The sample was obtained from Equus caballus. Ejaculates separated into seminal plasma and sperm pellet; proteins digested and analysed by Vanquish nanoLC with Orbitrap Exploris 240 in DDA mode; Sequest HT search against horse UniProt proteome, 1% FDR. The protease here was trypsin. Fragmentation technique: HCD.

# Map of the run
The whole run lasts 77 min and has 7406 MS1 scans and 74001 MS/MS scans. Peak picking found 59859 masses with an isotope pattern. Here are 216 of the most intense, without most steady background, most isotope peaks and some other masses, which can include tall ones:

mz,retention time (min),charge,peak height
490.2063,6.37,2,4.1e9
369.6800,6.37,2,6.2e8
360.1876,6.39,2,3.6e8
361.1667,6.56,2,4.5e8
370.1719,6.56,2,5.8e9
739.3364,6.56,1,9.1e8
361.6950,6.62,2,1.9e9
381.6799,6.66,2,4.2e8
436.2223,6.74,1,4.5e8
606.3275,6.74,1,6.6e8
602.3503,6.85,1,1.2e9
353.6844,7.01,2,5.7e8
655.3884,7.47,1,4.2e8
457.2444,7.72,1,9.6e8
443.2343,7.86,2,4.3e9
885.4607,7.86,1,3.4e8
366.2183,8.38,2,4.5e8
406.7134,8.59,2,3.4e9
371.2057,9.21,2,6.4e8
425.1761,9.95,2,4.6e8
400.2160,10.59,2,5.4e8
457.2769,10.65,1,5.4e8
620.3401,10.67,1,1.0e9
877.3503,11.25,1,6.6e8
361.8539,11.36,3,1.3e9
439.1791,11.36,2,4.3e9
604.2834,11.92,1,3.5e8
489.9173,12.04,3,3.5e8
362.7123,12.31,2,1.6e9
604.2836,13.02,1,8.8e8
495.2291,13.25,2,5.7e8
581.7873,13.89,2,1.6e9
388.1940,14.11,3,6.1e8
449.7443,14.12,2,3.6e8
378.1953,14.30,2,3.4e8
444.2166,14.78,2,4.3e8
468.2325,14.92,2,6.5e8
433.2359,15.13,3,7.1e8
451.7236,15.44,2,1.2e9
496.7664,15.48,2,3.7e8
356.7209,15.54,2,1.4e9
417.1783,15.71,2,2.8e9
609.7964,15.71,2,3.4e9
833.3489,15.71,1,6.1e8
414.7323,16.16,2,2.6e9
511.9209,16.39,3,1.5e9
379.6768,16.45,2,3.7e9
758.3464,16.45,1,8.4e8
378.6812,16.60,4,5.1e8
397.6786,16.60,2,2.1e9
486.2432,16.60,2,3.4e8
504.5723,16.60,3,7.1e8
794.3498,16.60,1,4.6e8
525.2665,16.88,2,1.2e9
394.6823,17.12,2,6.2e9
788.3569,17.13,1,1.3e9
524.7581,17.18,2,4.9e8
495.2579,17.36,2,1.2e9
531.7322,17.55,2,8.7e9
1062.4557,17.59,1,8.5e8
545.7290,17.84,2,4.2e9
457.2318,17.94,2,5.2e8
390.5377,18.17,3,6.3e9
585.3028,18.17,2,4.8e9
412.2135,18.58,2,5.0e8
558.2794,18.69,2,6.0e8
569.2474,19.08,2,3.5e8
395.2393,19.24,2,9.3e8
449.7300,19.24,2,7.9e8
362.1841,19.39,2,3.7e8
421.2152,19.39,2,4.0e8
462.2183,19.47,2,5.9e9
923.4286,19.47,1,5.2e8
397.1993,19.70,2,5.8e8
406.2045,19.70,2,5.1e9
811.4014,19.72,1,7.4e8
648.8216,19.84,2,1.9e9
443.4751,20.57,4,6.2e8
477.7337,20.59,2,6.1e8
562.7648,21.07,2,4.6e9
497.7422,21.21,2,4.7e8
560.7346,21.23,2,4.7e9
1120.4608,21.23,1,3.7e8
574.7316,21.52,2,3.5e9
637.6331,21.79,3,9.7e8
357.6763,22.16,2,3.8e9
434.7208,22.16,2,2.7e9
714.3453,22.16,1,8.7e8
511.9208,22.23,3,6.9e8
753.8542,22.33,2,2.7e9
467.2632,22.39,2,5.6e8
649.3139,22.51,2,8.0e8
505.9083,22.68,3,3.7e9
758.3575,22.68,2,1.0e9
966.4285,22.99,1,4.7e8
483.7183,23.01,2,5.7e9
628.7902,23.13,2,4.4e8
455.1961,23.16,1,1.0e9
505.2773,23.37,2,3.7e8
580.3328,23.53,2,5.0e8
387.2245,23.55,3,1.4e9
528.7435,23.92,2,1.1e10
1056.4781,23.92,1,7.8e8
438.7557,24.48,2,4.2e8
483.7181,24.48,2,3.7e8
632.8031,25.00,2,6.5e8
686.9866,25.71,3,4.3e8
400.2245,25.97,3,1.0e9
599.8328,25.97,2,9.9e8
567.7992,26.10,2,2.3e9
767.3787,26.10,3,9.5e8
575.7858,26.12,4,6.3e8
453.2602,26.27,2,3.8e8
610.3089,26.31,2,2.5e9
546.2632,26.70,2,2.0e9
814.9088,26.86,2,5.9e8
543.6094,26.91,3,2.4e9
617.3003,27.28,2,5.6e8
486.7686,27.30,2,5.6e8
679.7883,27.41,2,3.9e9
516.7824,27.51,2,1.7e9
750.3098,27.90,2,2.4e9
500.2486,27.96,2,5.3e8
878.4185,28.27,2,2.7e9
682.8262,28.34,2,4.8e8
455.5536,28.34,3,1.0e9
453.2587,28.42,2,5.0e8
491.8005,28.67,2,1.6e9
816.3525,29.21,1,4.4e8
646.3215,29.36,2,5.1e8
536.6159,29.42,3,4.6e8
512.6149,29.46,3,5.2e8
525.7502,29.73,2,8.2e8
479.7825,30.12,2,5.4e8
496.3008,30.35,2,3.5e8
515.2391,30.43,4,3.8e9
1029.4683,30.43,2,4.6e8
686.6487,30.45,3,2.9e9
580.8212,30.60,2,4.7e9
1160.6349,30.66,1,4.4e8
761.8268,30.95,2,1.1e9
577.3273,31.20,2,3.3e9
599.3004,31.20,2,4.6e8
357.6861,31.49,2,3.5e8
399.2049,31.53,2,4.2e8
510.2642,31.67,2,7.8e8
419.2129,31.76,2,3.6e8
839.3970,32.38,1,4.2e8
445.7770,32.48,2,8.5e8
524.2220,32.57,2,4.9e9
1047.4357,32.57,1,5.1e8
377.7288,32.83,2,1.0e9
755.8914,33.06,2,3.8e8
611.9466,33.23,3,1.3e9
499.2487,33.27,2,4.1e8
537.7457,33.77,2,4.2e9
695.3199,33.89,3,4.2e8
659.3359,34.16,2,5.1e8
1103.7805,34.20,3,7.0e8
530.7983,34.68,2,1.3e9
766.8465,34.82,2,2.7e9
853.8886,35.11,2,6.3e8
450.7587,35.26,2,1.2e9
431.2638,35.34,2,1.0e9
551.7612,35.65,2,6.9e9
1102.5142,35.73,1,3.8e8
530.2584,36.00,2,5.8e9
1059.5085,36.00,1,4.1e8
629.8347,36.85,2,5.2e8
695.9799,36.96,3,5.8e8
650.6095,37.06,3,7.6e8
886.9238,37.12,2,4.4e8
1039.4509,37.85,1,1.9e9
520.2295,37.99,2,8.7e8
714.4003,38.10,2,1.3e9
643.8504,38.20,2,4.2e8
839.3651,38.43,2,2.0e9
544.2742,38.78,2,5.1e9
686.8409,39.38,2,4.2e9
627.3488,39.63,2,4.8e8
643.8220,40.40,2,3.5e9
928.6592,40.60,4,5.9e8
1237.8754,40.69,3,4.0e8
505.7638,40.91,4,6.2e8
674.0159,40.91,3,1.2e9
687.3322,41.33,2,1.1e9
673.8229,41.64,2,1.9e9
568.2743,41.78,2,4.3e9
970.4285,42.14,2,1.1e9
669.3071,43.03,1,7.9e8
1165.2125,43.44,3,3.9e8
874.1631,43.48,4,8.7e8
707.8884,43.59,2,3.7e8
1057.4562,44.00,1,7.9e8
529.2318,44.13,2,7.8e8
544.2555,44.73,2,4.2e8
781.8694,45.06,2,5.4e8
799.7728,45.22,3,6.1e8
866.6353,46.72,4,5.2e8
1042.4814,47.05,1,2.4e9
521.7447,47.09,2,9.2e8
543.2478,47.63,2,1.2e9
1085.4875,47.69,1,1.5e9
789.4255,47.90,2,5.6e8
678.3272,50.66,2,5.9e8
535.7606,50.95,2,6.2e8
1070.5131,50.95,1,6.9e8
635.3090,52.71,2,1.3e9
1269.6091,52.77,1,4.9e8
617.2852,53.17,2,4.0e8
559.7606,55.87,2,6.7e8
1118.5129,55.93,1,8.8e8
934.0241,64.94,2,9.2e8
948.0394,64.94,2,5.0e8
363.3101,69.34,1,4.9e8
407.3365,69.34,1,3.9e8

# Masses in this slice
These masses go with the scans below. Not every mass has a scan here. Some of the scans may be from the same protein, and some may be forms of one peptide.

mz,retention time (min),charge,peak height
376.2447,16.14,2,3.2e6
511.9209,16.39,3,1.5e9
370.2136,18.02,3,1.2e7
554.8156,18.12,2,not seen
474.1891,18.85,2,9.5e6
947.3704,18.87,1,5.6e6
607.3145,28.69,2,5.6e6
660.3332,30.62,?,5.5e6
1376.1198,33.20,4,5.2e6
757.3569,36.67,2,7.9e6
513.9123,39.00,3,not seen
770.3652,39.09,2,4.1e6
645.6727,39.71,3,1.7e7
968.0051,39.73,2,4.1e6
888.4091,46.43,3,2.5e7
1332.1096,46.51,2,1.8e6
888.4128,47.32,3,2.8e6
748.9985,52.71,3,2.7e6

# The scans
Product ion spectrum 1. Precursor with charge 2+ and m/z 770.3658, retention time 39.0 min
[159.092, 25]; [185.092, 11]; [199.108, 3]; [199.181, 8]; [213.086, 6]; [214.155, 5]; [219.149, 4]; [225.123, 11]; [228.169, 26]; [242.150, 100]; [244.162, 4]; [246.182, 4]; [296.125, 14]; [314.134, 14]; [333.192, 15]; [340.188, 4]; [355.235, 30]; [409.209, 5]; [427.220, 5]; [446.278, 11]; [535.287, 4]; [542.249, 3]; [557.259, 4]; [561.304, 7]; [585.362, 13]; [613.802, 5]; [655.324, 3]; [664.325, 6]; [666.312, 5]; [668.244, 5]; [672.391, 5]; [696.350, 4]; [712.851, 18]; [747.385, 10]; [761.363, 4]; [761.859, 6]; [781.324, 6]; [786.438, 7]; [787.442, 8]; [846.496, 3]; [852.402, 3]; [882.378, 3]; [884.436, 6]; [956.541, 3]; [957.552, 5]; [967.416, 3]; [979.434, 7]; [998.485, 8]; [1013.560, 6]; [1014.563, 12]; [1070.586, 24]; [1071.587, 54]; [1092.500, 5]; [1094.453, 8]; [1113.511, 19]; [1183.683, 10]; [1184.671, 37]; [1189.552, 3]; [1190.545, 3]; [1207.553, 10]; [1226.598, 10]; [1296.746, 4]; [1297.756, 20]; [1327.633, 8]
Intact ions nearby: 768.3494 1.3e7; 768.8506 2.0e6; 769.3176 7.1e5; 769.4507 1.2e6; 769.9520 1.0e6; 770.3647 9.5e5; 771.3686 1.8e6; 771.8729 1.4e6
Proposed sequence: DPTLDNHWDLWK (99%)
Protein: Cathepsin S (CTSS, F6VUW2)
Assigned peaks:
| m/z | ion |
|---|---|
| 159.092 | W immonium |
| 185.092 | a2 |
| 213.086 | b2 |
| 296.125 | b3-H2O |
| 314.134 | b3 |
| 333.192 | y2 |
| 409.209 | b4-H2O |
| 427.220 | b4 |
| 446.278 | y3 |
| 542.249 | b5 |
| 557.259 | y8^2 |
| 561.304 | y4 |
| 613.802 | y9^2 |
| 655.324 | y10-H2O^2 |
| 664.325 | y10^2 |
| 712.851 | y11^2 |
| 747.385 | y5 |
| 761.363 | prec-H2O^2 |
| 761.859 | prec-NH3^2 |
| 884.436 | y6 |
| 979.434 | b8 |
| 998.485 | y7 |
| 1094.453 | b9 |
| 1113.511 | y8 |
| 1226.598 | y9 |
| 1327.633 | y10 |
Another precursor seems to contribute: LQIIGGGINSPLEVK (2+, m/z 769.45): b2 242.150, y2 246.182, b3 355.235, y5 585.362, y6 672.391, y7 786.438, y9 956.541, y10 1013.560, y11 1070.586, y13 1296.746

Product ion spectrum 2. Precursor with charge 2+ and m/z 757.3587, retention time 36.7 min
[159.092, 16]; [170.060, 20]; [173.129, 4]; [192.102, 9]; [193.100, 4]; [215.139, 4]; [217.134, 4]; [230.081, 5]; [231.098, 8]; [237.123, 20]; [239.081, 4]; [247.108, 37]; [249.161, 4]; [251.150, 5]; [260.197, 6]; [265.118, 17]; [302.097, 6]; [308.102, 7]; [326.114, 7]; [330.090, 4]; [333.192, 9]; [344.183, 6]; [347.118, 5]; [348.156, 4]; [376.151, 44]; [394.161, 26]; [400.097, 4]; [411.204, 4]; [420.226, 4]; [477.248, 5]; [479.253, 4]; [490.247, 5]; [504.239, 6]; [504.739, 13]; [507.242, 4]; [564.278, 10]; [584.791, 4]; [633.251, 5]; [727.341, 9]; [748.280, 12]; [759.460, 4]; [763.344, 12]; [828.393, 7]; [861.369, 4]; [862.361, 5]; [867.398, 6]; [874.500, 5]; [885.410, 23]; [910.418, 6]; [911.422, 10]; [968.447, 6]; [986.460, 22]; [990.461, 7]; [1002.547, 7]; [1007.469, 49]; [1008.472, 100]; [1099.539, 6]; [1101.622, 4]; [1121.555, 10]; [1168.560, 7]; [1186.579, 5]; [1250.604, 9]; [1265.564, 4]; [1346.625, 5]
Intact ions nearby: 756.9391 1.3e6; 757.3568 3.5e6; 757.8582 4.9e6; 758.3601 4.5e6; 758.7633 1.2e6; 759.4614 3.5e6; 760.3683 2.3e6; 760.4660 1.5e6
Proposed sequence: YTELPFGSEDDLK (99%)
Protein: Cathepsin S (CTSS, F6VUW2)
Assigned peaks:
| m/z | ion |
|---|---|
| 237.123 | a2 |
| 247.108 | b2-H2O |
| 260.197 | y2 |
| 265.118 | b2 |
| 344.183 | TEL internal |
| 376.151 | b3-H2O |
| 394.161 | b3 |
| 479.253 | a4 |
| 490.247 | y4 |
| 504.239 | y9^2 |
| 507.242 | b4 |
| 633.251 | PFGSED internal |
| 763.344 | y7 |
| 910.418 | y8 |
| 1007.469 | y9 |

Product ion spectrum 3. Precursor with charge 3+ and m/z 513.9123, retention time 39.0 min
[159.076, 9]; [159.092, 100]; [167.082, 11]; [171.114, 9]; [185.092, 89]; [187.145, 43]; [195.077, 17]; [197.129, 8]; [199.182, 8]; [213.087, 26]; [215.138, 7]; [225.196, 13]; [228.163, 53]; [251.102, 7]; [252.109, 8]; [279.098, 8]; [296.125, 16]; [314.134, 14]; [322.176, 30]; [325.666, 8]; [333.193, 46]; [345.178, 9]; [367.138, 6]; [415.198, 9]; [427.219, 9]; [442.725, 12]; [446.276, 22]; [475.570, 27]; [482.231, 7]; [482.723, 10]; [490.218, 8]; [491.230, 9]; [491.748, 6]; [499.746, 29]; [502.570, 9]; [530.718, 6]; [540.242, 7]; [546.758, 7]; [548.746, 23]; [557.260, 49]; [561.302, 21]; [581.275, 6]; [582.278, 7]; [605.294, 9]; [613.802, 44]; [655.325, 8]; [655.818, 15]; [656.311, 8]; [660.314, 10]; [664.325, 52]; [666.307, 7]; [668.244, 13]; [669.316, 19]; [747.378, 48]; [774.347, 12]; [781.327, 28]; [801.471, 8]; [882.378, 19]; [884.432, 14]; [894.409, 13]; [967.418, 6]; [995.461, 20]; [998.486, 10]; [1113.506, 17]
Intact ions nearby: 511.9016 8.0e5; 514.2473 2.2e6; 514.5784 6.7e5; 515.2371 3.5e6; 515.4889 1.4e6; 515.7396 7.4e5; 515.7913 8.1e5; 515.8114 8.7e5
Same neutral mass as scan 1, in a different charge state and at about the same time. Shared peaks include that scan's y4, y5, y6, y7, y8, y8^2, y9^2 and y10^2.
Proposed sequence: DPTLDNHWDLWK (99%)
Protein: Cathepsin S (CTSS, F6VUW2)
Assigned peaks:
| m/z | ion |
|---|---|
| 159.092 | W immonium |
| 185.092 | a2 |
| 187.145 | TL-CO internal |
| 195.077 | b2-H2O |
| 197.129 | TL-H2O internal |
| 213.087 | b2 |
| 215.138 | TL internal |
| 252.109 | NH internal |
| 296.125 | b3-H2O |
| 314.134 | b3 |
| 333.193 | y2 |
| 367.138 | DNH internal |
| 415.198 | WDL internal |
| 427.219 | b4 |
| 442.725 | y6^2 |
| 446.276 | y3 |
| 475.570 | y11^3 |
| 490.218 | b8^2 |
| 491.230 | y7-NH3^2 |
| 499.746 | y7^2 |
| 548.746 | y8-NH3^2 |
| 557.260 | y8^2 |
| 561.302 | y4 |
| 605.294 | y9-NH3^2 |
| 613.802 | y9^2 |
| 655.325 | y10-H2O^2 |
| 655.818 | y10-NH3^2 |
| 664.325 | y10^2 |
| 747.378 | y5 |
| 884.432 | y6 |
| 998.486 | y7 |
| 1113.506 | y8 |

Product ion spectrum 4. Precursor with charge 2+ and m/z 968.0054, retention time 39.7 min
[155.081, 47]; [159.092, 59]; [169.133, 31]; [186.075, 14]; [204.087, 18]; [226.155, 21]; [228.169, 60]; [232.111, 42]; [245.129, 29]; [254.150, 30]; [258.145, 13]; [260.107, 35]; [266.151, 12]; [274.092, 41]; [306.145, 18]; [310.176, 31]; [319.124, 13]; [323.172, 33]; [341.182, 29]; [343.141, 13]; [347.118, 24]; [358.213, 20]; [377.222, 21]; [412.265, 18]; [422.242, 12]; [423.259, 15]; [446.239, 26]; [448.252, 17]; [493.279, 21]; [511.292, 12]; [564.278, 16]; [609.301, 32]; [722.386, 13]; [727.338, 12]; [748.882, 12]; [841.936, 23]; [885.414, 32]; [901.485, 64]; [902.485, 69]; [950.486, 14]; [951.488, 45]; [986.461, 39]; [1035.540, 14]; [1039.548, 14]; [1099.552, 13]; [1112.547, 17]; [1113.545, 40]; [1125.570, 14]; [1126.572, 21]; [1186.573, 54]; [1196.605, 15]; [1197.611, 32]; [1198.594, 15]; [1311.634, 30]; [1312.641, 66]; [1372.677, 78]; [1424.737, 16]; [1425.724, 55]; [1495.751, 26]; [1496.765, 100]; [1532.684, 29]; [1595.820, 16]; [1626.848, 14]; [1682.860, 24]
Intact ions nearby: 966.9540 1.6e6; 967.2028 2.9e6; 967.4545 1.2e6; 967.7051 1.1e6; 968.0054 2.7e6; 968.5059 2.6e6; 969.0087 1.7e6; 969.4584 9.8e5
Proposed sequence: GPVSVAIDASHPSFFLYK (99%)
Protein: Cathepsin S (CTSS, F6VUW2)
Assigned peaks:
| m/z | ion |
|---|---|
| 155.081 | b2 |
| 226.155 | a3 |
| 254.150 | b3 |
| 258.145 | SVA internal |
| 310.176 | y2 |
| 323.172 | b4-H2O |
| 341.182 | b4 |
| 422.242 | b5-H2O |
| 423.259 | y3 |
| 493.279 | b6-H2O |
| 511.292 | b6 |
| 901.485 | y7 |
| 902.485 | y7 isotope |
| 1125.570 | y9 |
| 1196.605 | y10 |
| 1311.634 | y11 |
| 1424.737 | y12 |
| 1495.751 | y13 |

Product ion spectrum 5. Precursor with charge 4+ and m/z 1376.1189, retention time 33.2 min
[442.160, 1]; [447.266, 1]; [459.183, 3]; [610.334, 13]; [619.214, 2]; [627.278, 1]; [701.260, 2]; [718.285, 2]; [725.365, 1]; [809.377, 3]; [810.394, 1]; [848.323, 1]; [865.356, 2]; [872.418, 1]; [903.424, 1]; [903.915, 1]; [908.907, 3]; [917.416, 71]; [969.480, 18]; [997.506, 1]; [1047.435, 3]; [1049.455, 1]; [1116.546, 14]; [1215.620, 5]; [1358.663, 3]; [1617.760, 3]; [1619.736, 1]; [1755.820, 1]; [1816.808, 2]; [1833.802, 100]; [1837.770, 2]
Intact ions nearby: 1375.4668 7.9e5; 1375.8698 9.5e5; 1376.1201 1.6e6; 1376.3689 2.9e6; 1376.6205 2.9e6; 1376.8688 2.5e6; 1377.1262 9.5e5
Proposed sequence: unknown

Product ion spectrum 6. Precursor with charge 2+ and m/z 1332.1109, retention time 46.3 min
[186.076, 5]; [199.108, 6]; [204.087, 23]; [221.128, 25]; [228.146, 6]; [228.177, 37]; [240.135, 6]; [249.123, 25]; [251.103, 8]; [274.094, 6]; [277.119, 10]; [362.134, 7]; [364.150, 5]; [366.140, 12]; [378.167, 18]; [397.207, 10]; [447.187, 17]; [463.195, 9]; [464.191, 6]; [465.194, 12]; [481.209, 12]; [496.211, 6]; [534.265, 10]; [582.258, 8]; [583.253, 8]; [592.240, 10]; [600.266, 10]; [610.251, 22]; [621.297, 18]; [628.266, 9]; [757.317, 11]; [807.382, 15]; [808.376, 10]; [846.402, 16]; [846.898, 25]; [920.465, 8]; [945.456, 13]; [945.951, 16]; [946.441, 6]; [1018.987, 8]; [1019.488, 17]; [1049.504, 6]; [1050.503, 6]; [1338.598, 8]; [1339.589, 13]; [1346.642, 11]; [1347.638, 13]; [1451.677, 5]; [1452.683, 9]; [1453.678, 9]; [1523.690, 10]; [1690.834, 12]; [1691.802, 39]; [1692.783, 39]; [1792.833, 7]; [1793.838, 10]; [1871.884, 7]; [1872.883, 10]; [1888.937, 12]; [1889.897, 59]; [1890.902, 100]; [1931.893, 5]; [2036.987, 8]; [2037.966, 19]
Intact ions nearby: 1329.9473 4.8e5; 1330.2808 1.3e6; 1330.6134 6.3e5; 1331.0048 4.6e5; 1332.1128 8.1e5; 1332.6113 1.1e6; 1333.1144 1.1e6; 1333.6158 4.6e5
Proposed sequence: TFESYFPTPAALC[Carbamidomethyl]EELWSHSYK (99%)
Protein: Folate receptor beta (FOLR2, A0A3Q2LMS3)
Assigned peaks:
| m/z | ion |
|---|---|
| 221.128 | a2 |
| 240.135 | PAA internal |
| 249.123 | b2 |
| 364.150 | FES internal |
| 378.167 | b3 |
| 397.207 | y3 |
| 447.187 | b4-H2O |
| 465.194 | b4 |
| 534.265 | y4 |
| 600.266 | a5 |
| 610.251 | b5-H2O |
| 621.297 | y5 |
| 628.266 | b5 |
| 757.317 | b6-H2O |
| 807.382 | y6 |
| 920.465 | y7 |
| 1049.504 | y8 |
| 1050.503 | y8 isotope |
| 1338.598 | y10 |
| 1451.677 | y11 |
| 1452.683 | y11 isotope |
| 1453.678 | y11 2nd isotope |
| 1871.884 | y16-NH3 |
| 1872.883 | y16-NH3 isotope |

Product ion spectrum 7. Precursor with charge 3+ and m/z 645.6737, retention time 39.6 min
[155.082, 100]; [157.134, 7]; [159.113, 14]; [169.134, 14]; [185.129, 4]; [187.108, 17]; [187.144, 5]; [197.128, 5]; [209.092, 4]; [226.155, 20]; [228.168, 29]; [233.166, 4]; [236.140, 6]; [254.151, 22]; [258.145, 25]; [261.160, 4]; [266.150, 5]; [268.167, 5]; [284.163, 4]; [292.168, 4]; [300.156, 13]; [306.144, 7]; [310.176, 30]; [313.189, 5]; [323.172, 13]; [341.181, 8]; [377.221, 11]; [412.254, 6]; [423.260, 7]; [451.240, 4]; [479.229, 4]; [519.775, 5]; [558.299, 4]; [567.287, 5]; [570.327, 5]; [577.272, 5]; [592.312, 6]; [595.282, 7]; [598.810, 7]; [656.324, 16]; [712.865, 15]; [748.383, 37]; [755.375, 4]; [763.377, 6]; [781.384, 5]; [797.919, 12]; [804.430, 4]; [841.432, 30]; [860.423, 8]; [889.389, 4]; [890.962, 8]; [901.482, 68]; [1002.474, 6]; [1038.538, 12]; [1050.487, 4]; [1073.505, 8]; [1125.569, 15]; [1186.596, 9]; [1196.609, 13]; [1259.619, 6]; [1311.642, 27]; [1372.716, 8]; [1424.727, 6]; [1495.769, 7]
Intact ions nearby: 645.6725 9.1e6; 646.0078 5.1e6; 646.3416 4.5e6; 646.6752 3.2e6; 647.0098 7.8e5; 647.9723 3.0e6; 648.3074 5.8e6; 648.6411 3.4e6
Same neutral mass as scan 4, in a different charge state and at about the same time. Recurring here: scan 4's y2, y3, y7, y9, y10, y11, y12 and y13.
Proposed sequence: GPVSVAIDASHPSFFLYK (99%)
Protein: Cathepsin S (CTSS, F6VUW2)
Assigned peaks:
| m/z | ion |
|---|---|
| 155.082 | b2 |
| 157.134 | AI-CO internal |
| 159.113 | VS-CO internal |
| 169.134 | PV-CO internal |
| 185.129 | AI internal |
| 187.108 | VS internal |
| 197.128 | PV internal |
| 226.155 | a3 |
| 233.166 | FL-CO internal |
| 236.140 | b3-H2O |
| 254.151 | b3 |
| 258.145 | SVA internal |
| 261.160 | FL internal |
| 292.168 | y2-H2O |
| 300.156 | AID internal |
| 310.176 | y2 |
| 313.189 | a4 |
| 323.172 | b4-H2O |
| 341.181 | b4 |
| 423.260 | y3 |
| 451.240 | y7^2 |
| 479.229 | PSFF internal |
| 519.775 | y8^2 |
| 570.327 | y4 |
| 592.312 | PSFFL internal |
| 598.810 | y10^2 |
| 656.324 | y11^2 |
| 712.865 | y12^2 |
| 748.383 | y13^2 |
| 755.375 | PSFFLY internal |
| 797.919 | y14^2 |
| 804.430 | y6 |
| 841.432 | y15^2 |
| 890.962 | y16^2 |
| 901.482 | y7 |
| 1038.538 | y8 |
| 1125.569 | y9 |
| 1196.609 | y10 |
| 1311.642 | y11 |
| 1424.727 | y12 |
| 1495.769 | y13 |

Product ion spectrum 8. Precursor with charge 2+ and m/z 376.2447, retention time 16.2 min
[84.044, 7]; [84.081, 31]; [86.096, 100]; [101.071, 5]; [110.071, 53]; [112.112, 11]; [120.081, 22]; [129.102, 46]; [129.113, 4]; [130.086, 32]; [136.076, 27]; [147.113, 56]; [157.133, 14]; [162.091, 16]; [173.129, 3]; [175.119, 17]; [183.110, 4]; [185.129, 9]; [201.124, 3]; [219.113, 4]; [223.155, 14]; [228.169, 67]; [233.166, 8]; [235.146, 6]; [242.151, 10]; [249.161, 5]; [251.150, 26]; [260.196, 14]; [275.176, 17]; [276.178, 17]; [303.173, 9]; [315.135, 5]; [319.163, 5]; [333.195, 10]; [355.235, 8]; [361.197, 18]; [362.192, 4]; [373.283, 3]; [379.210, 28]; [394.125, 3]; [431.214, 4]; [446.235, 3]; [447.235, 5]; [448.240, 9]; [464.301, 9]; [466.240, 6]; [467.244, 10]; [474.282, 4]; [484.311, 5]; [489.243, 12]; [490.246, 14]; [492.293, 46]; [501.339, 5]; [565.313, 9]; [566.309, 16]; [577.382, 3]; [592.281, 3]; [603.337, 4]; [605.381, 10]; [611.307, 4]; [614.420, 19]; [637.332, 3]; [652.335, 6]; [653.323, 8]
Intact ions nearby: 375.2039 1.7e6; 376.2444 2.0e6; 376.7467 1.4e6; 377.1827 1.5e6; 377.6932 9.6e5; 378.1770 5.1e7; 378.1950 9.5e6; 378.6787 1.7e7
Proposed sequence: IHAGLLK (25%); alternatively HIAGLLK (5%)
These differ by one swap of neighbours.
Protein: Pyridoxal-dependent decarboxylase domain-containing protein 1 (PDXDC1, A0A3Q2LMA8), if the peptide is right
Assigned peaks for the leading candidate:
| m/z | ion |
|---|---|
| 84.081 | K-NH3 immonium |
| 86.096 | L/I immonium |
| 110.071 | H immonium |
| 129.102 | y1-H2O |
| 130.086 | y1-NH3 |
| 147.113 | y1 |
| 223.155 | a2 |
| 242.151 | AGL internal |
| 251.150 | b2 |
| 260.196 | y2 |
| 355.235 | AGLL internal |
| 361.197 | b4-H2O |
| 373.283 | y3 |
| 379.210 | b4 |
| 464.301 | a5 |
| 474.282 | b5-H2O |
| 484.311 | y5-NH3 |
| 492.293 | b5 |
| 501.339 | y5 |
| 577.382 | a6 |
| 605.381 | b6 |

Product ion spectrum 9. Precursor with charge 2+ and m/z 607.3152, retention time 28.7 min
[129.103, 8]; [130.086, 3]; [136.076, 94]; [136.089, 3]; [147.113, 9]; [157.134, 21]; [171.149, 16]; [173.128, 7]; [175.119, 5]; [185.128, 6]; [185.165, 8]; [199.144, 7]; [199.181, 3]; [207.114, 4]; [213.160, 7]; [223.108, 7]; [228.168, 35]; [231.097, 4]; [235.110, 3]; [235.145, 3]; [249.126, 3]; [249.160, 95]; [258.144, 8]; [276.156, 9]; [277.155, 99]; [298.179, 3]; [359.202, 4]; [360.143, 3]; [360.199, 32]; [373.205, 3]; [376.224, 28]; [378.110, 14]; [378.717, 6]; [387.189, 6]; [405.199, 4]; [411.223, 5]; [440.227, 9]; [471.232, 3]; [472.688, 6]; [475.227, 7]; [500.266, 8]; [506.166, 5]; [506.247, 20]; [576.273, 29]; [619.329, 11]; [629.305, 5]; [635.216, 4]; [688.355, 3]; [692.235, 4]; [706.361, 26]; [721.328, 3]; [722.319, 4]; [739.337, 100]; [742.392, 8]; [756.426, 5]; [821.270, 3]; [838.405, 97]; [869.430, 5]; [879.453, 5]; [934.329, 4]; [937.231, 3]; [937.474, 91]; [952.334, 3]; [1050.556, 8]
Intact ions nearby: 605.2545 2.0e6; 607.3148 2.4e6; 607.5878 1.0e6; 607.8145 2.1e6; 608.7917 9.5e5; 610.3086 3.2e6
Proposed sequence: YLVVYTDQGR (99%)
Protein: Jacalin-type lectin domain-containing protein (A0A3Q2KS55)
Assigned peaks:
| m/z | ion |
|---|---|
| 136.076 | Y immonium |
| 171.149 | VV-CO internal |
| 175.119 | y1 |
| 185.165 | LV-CO internal |
| 199.144 | VV internal |
| 213.160 | LV internal |
| 249.160 | a2 |
| 277.155 | b2 |
| 360.199 | y3 |
| 376.224 | b3 |
| 475.227 | y4 |
| 576.273 | y5 |
| 721.328 | y6-H2O |
| 739.337 | y6 |
| 838.405 | y7 |
| 937.474 | y8 |
| 1050.556 | y9 |

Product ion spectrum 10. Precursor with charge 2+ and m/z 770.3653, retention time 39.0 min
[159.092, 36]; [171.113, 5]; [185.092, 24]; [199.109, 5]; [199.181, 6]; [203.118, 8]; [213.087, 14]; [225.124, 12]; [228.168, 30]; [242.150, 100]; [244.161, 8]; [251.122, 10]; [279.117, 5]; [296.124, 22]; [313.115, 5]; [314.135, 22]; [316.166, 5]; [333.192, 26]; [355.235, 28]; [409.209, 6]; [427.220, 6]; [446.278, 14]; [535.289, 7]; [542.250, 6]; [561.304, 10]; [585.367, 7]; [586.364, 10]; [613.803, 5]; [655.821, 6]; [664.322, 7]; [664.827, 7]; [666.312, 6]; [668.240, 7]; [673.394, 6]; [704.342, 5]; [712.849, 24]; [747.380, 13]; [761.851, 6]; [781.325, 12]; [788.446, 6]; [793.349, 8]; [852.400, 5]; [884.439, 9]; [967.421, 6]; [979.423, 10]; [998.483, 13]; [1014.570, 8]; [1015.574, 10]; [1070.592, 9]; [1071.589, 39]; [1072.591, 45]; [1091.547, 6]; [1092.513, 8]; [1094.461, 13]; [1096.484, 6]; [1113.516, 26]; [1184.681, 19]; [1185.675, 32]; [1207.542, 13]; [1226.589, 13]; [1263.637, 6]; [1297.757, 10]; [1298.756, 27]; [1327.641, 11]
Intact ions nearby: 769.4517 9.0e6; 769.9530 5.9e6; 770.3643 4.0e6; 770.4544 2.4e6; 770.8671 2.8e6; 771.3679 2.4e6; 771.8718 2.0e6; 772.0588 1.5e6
The same neutral mass as scan 3, at another charge and at about the same time. The peaks in common include that scan's y3, y4, y5, y6, y7, y8, y9^2 and y10^2.
Proposed sequence: DPTLDNHWDLWK (99%)
Protein: Cathepsin S (CTSS, F6VUW2)
Assigned peaks:
| m/z | ion |
|---|---|
| 159.092 | W immonium |
| 171.113 | PT-CO internal |
| 185.092 | a2 |
| 199.109 | PT internal |
| 213.087 | b2 |
| 296.124 | b3-H2O |
| 314.135 | b3 |
| 316.166 | y2-NH3 |
| 333.192 | y2 |
| 409.209 | b4-H2O |
| 427.220 | b4 |
| 446.278 | y3 |
| 542.250 | b5 |
| 561.304 | y4 |
| 613.803 | y9^2 |
| 655.821 | y10-NH3^2 |
| 664.322 | y10^2 |
| 664.827 | y10^2 isotope |
| 704.342 | y11-NH3^2 |
| 712.849 | y11^2 |
| 747.380 | y5 |
| 761.851 | prec-NH3^2 |
| 793.349 | b7 |
| 884.439 | y6 |
| 979.423 | b8 |
| 998.483 | y7 |
| 1094.461 | b9 |
| 1096.484 | y8-NH3 |
| 1113.516 | y8 |
| 1207.542 | b10 |
| 1226.589 | y9 |
| 1327.641 | y10 |

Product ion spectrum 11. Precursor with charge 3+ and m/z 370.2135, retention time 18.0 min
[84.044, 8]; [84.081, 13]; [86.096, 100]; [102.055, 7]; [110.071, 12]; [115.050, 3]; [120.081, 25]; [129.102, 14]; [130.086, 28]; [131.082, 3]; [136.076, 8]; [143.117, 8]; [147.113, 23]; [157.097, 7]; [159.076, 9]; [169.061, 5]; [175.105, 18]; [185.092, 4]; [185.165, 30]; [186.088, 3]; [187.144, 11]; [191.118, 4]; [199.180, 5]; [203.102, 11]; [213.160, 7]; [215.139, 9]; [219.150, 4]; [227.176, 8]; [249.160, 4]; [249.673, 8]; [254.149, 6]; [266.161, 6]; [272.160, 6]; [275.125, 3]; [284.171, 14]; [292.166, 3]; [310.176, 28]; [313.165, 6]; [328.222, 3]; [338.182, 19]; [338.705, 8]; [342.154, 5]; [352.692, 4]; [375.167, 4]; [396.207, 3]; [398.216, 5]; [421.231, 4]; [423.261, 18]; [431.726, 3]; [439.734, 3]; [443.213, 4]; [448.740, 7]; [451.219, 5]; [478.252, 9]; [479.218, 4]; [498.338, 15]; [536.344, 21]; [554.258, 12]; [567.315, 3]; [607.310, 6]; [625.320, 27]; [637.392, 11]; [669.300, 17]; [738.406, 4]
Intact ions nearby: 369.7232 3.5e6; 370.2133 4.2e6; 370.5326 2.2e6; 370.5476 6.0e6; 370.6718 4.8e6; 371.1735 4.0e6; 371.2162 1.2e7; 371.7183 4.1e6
Proposed sequence: VLTGIFGHHK (99%)
Protein: Jacalin-type lectin domain-containing protein (A0A3Q2KS55)
Assigned peaks:
| m/z | ion |
|---|---|
| 84.081 | K-NH3 immonium |
| 86.096 | L/I immonium |
| 110.071 | H immonium |
| 120.081 | F immonium |
| 129.102 | y1-H2O |
| 130.086 | y1-NH3 |
| 131.082 | TG-CO internal |
| 147.113 | y1 |
| 159.076 | TG internal |
| 185.165 | a2 |
| 187.144 | LT-CO internal |
| 213.160 | b2 |
| 215.139 | LT internal |
| 254.149 | LTG-H2O internal |
| 266.161 | y2-H2O |
| 272.160 | LTG internal |
| 275.125 | HH internal |
| 284.171 | y2 |
| 313.165 | y5^2 |
| 342.154 | FGH internal |
| 398.216 | y7^2 |
| 421.231 | y3 |
| 439.734 | y8-H2O^2 |
| 448.740 | y8^2 |
| 478.252 | y4 |
| 479.218 | FGHH internal |
| 625.320 | y5 |
| 738.406 | y6 |

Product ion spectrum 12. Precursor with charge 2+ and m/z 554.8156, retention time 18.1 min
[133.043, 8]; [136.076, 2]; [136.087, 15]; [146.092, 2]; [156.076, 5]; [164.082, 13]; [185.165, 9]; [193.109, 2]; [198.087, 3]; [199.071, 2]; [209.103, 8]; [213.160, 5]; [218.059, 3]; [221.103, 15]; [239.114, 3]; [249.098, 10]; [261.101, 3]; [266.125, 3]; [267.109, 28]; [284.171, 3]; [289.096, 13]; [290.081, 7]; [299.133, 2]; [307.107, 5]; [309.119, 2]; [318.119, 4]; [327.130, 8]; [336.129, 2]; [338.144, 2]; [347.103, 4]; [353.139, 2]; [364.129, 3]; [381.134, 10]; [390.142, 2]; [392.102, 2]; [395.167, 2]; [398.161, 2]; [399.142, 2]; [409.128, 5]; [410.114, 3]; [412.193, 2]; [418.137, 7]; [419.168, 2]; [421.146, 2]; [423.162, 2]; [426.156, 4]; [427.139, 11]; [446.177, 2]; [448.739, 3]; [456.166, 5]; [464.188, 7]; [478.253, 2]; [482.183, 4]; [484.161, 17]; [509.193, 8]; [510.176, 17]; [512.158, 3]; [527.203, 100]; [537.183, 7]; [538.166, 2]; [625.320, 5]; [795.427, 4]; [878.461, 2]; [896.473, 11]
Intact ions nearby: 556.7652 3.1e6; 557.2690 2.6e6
The same neutral mass as scan 11, at another charge and at about the same time. Shared peaks include that scan's b2, y2, y4, y5 and y8^2.
Proposed sequence: VLTGIFGHHK (90%)
Protein: Jacalin-type lectin domain-containing protein (A0A3Q2KS55)
Assigned peaks:
| m/z | ion |
|---|---|
| 185.165 | a2 |
| 213.160 | b2 |
| 284.171 | y2 |
| 448.739 | y8^2 |
| 478.253 | y4 |
| 625.320 | y5 |
| 795.427 | y7 |
| 878.461 | y8-H2O |
| 896.473 | y8 |

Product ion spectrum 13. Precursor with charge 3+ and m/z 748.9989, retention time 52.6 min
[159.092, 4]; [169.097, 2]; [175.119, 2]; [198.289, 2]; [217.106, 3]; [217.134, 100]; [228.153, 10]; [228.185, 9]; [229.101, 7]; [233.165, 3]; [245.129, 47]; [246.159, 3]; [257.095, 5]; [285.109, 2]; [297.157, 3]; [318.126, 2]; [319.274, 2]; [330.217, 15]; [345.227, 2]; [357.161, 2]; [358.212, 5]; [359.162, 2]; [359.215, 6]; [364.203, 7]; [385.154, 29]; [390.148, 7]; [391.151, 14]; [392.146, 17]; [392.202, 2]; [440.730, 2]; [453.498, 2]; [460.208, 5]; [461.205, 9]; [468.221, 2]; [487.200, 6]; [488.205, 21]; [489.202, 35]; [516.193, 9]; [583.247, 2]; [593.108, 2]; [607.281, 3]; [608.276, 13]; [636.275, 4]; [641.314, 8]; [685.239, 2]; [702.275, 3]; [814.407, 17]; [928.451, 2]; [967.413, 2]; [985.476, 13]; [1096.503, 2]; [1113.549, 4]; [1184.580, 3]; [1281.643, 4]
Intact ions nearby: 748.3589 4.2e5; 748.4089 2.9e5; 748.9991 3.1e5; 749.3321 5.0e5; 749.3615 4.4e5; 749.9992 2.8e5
Proposed sequence: C[Pyro-carbamidomethyl]IQMWFDPAQGNPNEEVAR (75%)
Protein: Folate receptor beta (FOLR2, A0A3Q2LMS3), if the peptide is right
Assigned peaks:
| m/z | ion |
|---|---|
| 159.092 | W immonium |
| 175.119 | y1 |
| 229.101 | a2 |
| 246.159 | y2 |
| 257.095 | b2 |
| 297.157 | PAQ internal |
| 345.227 | y3 |
| 357.161 | a3 |
| 385.154 | b3 |
| 468.221 | PAQGN internal |
| 488.205 | a4 |
| 516.193 | b4 |
| 641.314 | y12^2 |
| 685.239 | b5-NH3 |
| 702.275 | b5 |
| 814.407 | y7 |
| 928.451 | y8 |
| 985.476 | y9 |
| 1096.503 | y10-NH3 |
| 1113.549 | y10 |
| 1184.580 | y11 |
| 1281.643 | y12 |

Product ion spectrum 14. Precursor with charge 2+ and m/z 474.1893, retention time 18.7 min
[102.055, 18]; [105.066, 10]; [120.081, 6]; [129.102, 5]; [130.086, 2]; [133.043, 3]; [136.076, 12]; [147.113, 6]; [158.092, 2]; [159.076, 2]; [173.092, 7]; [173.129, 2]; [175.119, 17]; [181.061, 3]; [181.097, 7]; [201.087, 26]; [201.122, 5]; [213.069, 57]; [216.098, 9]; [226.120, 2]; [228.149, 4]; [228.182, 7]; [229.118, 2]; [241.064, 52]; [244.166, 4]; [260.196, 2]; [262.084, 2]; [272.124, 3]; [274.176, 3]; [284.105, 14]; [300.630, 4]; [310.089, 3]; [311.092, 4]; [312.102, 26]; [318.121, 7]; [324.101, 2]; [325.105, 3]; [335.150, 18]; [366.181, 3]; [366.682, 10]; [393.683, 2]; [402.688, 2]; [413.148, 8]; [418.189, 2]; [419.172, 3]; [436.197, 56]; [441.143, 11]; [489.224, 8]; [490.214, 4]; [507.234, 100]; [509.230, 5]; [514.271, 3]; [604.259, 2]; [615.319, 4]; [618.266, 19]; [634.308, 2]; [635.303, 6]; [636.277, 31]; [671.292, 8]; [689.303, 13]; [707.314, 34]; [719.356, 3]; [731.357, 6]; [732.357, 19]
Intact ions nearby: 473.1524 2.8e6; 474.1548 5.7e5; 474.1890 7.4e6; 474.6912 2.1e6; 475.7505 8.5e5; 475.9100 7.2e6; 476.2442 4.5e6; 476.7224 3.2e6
Proposed sequence: C[Pyro-carbamidomethyl]PAEATC[Carbamidomethyl]R (90%)
Protein: Folate receptor beta (FOLR2, A0A3Q2LMS3)
Assigned peaks:
| m/z | ion |
|---|---|
| 102.055 | E immonium |
| 133.043 | C(cam) immonium |
| 158.092 | y1-NH3 |
| 173.092 | AT internal |
| 175.119 | y1 |
| 201.087 | AE internal |
| 213.069 | a2 |
| 241.064 | b2 |
| 262.084 | TC[Carbamidomethyl] internal |
| 272.124 | AEA internal |
| 284.105 | a3 |
| 312.102 | b3 |
| 318.121 | y2-NH3 |
| 335.150 | y2 |
| 393.683 | y7-H2O^2 |
| 402.688 | y7^2 |
| 413.148 | a4 |
| 418.189 | y3-H2O |
| 419.172 | y3-NH3 |
| 436.197 | y3 |
| 441.143 | b4 |
| 489.224 | y4-H2O |
| 507.234 | y4 |
| 618.266 | y5-H2O |
| 636.277 | y5 |
| 689.303 | y6-H2O |
| 707.314 | y6 |

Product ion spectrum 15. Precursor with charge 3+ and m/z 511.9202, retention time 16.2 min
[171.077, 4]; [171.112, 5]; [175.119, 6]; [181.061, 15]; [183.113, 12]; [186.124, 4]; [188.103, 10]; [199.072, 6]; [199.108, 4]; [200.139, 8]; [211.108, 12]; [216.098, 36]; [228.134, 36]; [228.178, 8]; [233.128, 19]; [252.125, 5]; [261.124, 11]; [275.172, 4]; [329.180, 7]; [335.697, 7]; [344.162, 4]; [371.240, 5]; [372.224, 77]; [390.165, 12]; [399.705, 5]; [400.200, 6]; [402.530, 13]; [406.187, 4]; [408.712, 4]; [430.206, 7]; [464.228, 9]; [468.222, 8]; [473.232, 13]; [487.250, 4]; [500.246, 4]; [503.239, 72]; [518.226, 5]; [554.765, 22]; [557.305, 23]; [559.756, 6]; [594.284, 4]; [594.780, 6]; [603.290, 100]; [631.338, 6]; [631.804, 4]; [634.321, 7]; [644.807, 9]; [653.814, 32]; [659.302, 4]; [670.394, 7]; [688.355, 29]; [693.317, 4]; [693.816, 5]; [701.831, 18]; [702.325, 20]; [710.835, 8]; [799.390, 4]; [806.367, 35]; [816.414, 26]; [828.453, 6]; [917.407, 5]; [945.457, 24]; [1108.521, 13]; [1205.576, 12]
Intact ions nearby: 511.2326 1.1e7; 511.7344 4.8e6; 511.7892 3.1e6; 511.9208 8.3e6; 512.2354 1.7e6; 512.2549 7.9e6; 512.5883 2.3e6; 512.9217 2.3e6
Proposed sequence: not identified
Several fragments fit a peptide of similar m/z: SQGDFDPGAK (2+, m/z 511.23): b2 216.098, y3 275.172, y4 372.224, y5 487.250, y6 634.321, y8 806.367

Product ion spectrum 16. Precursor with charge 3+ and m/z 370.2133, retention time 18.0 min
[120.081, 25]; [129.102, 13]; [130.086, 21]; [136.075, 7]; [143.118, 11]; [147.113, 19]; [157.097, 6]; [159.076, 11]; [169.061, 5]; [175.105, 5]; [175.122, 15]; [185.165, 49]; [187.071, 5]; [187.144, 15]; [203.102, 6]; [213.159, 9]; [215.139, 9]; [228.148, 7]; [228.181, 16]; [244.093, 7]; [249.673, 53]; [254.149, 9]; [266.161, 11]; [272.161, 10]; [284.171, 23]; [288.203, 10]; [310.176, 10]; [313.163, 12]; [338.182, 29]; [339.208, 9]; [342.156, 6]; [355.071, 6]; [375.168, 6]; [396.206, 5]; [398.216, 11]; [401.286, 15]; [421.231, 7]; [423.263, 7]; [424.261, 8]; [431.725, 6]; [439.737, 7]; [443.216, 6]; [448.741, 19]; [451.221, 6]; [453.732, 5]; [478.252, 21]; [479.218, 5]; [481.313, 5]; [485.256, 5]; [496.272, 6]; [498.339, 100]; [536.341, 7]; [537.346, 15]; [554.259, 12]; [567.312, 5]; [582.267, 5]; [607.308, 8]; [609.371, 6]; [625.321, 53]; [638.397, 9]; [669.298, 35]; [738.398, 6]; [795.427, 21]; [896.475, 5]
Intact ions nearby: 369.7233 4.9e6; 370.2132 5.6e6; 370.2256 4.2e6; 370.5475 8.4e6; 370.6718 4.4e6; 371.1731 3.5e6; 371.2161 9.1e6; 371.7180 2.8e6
The same precursor as scan 11 and at about the same time. Recurring here: that scan's y2, y3, y4, y5, y5^2, y6, y7^2 and y8^2.
Proposed sequence: VLTGIFGHHK (99%)
Protein: Jacalin-type lectin domain-containing protein (A0A3Q2KS55)
Assigned peaks:
| m/z | ion |
|---|---|
| 120.081 | F immonium |
| 129.102 | y1-H2O |
| 130.086 | y1-NH3 |
| 147.113 | y1 |
| 185.165 | a2 |
| 213.159 | b2 |
| 254.149 | LTG-H2O internal |
| 266.161 | y2-H2O |
| 272.161 | LTG internal |
| 284.171 | y2 |
| 313.163 | y5^2 |
| 342.156 | FGH internal |
| 398.216 | y7^2 |
| 421.231 | y3 |
| 439.737 | y8-H2O^2 |
| 448.741 | y8^2 |
| 478.252 | y4 |
| 479.218 | FGHH internal |
| 496.272 | y9-H2O^2 |
| 625.321 | y5 |
| 738.398 | y6 |
| 795.427 | y7 |
| 896.475 | y8 |

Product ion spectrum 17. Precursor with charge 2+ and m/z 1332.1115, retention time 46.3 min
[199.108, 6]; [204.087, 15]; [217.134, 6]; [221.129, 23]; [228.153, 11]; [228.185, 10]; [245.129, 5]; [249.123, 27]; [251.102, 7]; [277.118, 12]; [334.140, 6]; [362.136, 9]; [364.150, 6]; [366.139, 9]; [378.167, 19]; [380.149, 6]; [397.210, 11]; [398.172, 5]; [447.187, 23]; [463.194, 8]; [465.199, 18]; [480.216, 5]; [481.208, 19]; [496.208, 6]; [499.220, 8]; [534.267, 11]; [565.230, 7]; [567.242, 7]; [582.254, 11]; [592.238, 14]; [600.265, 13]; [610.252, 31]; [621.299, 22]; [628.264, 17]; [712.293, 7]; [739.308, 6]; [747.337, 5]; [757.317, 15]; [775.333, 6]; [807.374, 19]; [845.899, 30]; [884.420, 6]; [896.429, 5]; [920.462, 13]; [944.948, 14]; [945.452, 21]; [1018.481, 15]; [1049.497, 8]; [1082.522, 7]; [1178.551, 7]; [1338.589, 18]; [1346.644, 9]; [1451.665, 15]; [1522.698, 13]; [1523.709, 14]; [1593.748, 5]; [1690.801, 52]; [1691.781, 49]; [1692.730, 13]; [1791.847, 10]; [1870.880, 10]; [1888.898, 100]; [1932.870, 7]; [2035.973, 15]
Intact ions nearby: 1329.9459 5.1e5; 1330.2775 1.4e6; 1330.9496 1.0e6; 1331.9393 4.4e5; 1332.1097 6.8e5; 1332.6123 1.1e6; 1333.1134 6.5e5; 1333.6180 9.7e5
Same precursor as scan 6 and at about the same time. Recurring here: scan 6's y3, y4, y5, y6, y7, y8, y10 and y11.
Proposed sequence: TFESYFPTPAALC[Carbamidomethyl]EELWSHSYK (99%)
Protein: Folate receptor beta (FOLR2, A0A3Q2LMS3)
Assigned peaks:
| m/z | ion |
|---|---|
| 199.108 | PT internal |
| 217.134 | FP-CO internal |
| 221.129 | a2 |
| 245.129 | FP internal |
| 249.123 | b2 |
| 251.102 | SY internal |
| 277.118 | FE internal |
| 364.150 | FES internal |
| 378.167 | b3 |
| 397.210 | y3 |
| 398.172 | SYF internal |
| 447.187 | b4-H2O |
| 465.199 | b4 |
| 534.267 | y4 |
| 600.265 | a5 |
| 610.252 | b5-H2O |
| 621.299 | y5 |
| 628.264 | b5 |
| 747.337 | a6 |
| 757.317 | b6-H2O |
| 775.333 | b6 |
| 807.374 | y6 |
| 845.899 | y14^2 |
| 896.429 | y15^2 |
| 920.462 | y7 |
| 944.948 | y16^2 |
| 945.452 | y16^2 isotope |
| 1018.481 | y17^2 |
| 1049.497 | y8 |
| 1178.551 | y9 |
| 1338.589 | y10 |
| 1451.665 | y11 |
| 1522.698 | y12 |
| 1523.709 | y12 isotope |
| 1593.748 | y13 |
| 1690.801 | y14 |
| 1791.847 | y15 |
| 1870.880 | y16-H2O |
| 1888.898 | y16 |
| 2035.973 | y17 |

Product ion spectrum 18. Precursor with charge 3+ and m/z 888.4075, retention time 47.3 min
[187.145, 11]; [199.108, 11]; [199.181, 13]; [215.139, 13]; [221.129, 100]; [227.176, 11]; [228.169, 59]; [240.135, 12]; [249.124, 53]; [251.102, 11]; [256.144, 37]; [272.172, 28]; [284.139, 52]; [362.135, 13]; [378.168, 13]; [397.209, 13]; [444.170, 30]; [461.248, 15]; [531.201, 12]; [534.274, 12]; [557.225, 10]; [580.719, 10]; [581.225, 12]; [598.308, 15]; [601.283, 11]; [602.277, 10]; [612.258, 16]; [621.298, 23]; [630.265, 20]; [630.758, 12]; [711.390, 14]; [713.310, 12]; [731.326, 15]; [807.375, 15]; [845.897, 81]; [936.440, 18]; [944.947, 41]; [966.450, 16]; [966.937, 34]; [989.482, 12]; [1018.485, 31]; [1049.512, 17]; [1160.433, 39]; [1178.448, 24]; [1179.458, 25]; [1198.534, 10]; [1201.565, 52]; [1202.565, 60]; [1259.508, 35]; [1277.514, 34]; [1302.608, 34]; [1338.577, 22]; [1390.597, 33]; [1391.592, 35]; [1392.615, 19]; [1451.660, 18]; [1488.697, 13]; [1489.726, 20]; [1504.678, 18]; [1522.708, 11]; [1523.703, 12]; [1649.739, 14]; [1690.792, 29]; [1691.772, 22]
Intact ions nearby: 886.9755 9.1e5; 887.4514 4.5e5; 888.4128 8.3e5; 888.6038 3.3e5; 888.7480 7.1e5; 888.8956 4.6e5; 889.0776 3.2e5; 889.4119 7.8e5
Same neutral mass as scan 6, in a different charge state. Recurring here: scan 6's b3, y3, y4, y5, y6, y8, y10 and y11.
Proposed sequence: TFESYFPTPAALC[Carbamidomethyl]EELWSHSYK (99%)
Protein: Folate receptor beta (FOLR2, A0A3Q2LMS3)
Assigned peaks:
| m/z | ion |
|---|---|
| 199.108 | y3^2 |
| 221.129 | a2 |
| 240.135 | PAA internal |
| 249.124 | b2 |
| 378.168 | b3 |
| 397.209 | y3 |
| 534.274 | y4 |
| 621.298 | y5 |
| 807.375 | y6 |
| 845.897 | y14^2 |
| 936.440 | y16-NH3^2 |
| 944.947 | y16^2 |
| 1018.485 | y17^2 |
| 1049.512 | y8 |
| 1338.577 | y10 |
| 1451.660 | y11 |
| 1504.678 | y12-H2O |
| 1522.708 | y12 |
| 1523.703 | y12 isotope |
| 1690.792 | y14 |

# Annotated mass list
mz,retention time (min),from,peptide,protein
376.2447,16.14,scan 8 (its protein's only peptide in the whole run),IHAGLLK (only a guess),"PDXDC1, if the peptide is right (rests on one peptide)"
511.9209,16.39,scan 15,unknown,-
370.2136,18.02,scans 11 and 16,VLTGIFGHHK,Jacalin-type lectin domain-containing protein (A0A3Q2KS55)
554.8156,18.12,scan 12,VLTGIFGHHK,Jacalin-type lectin domain-containing protein (A0A3Q2KS55)
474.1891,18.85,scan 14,C[Pyro-carbamidomethyl]PAEATC[Carbamidomethyl]R,FOLR2
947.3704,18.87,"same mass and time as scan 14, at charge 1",C[Pyro-carbamidomethyl]PAEATC[Carbamidomethyl]R,FOLR2
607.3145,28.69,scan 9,YLVVYTDQGR,Jacalin-type lectin domain-containing protein (A0A3Q2KS55)
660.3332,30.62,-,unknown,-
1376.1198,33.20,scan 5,unknown,-
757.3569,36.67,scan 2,YTELPFGSEDDLK,CTSS
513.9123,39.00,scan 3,DPTLDNHWDLWK,CTSS
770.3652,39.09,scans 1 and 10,DPTLDNHWDLWK,CTSS
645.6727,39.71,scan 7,GPVSVAIDASHPSFFLYK,CTSS
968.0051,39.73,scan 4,GPVSVAIDASHPSFFLYK,CTSS
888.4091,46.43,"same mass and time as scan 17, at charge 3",TFESYFPTPAALC[Carbamidomethyl]EELWSHSYK,FOLR2
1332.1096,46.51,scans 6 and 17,TFESYFPTPAALC[Carbamidomethyl]EELWSHSYK,FOLR2
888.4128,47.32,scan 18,TFESYFPTPAALC[Carbamidomethyl]EELWSHSYK,FOLR2
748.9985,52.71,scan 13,C[Pyro-carbamidomethyl]IQMWFDPAQGNPNEEVAR (uncertain),"FOLR2, if the peptide is right"

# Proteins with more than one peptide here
- Scans 1, 2, 3, 4, 7 and 10: 3 peptides of Cathepsin S (CTSS, F6VUW2). These scans cover residues 22-33, 228-240 and 247-264 of its 332 residues.
- Scans 6, 14, 17 and 18: 2 peptides of Folate receptor beta (FOLR2, A0A3Q2LMS3). These scans cover residues 168-197 of its 258 residues. Scan 13 may belong here too.
- Scans 9, 11, 12 and 16: 2 peptides of Jacalin-type lectin domain-containing protein (A0A3Q2KS55). These scans cover residues 96-105 and 127-136 of its 154 residues.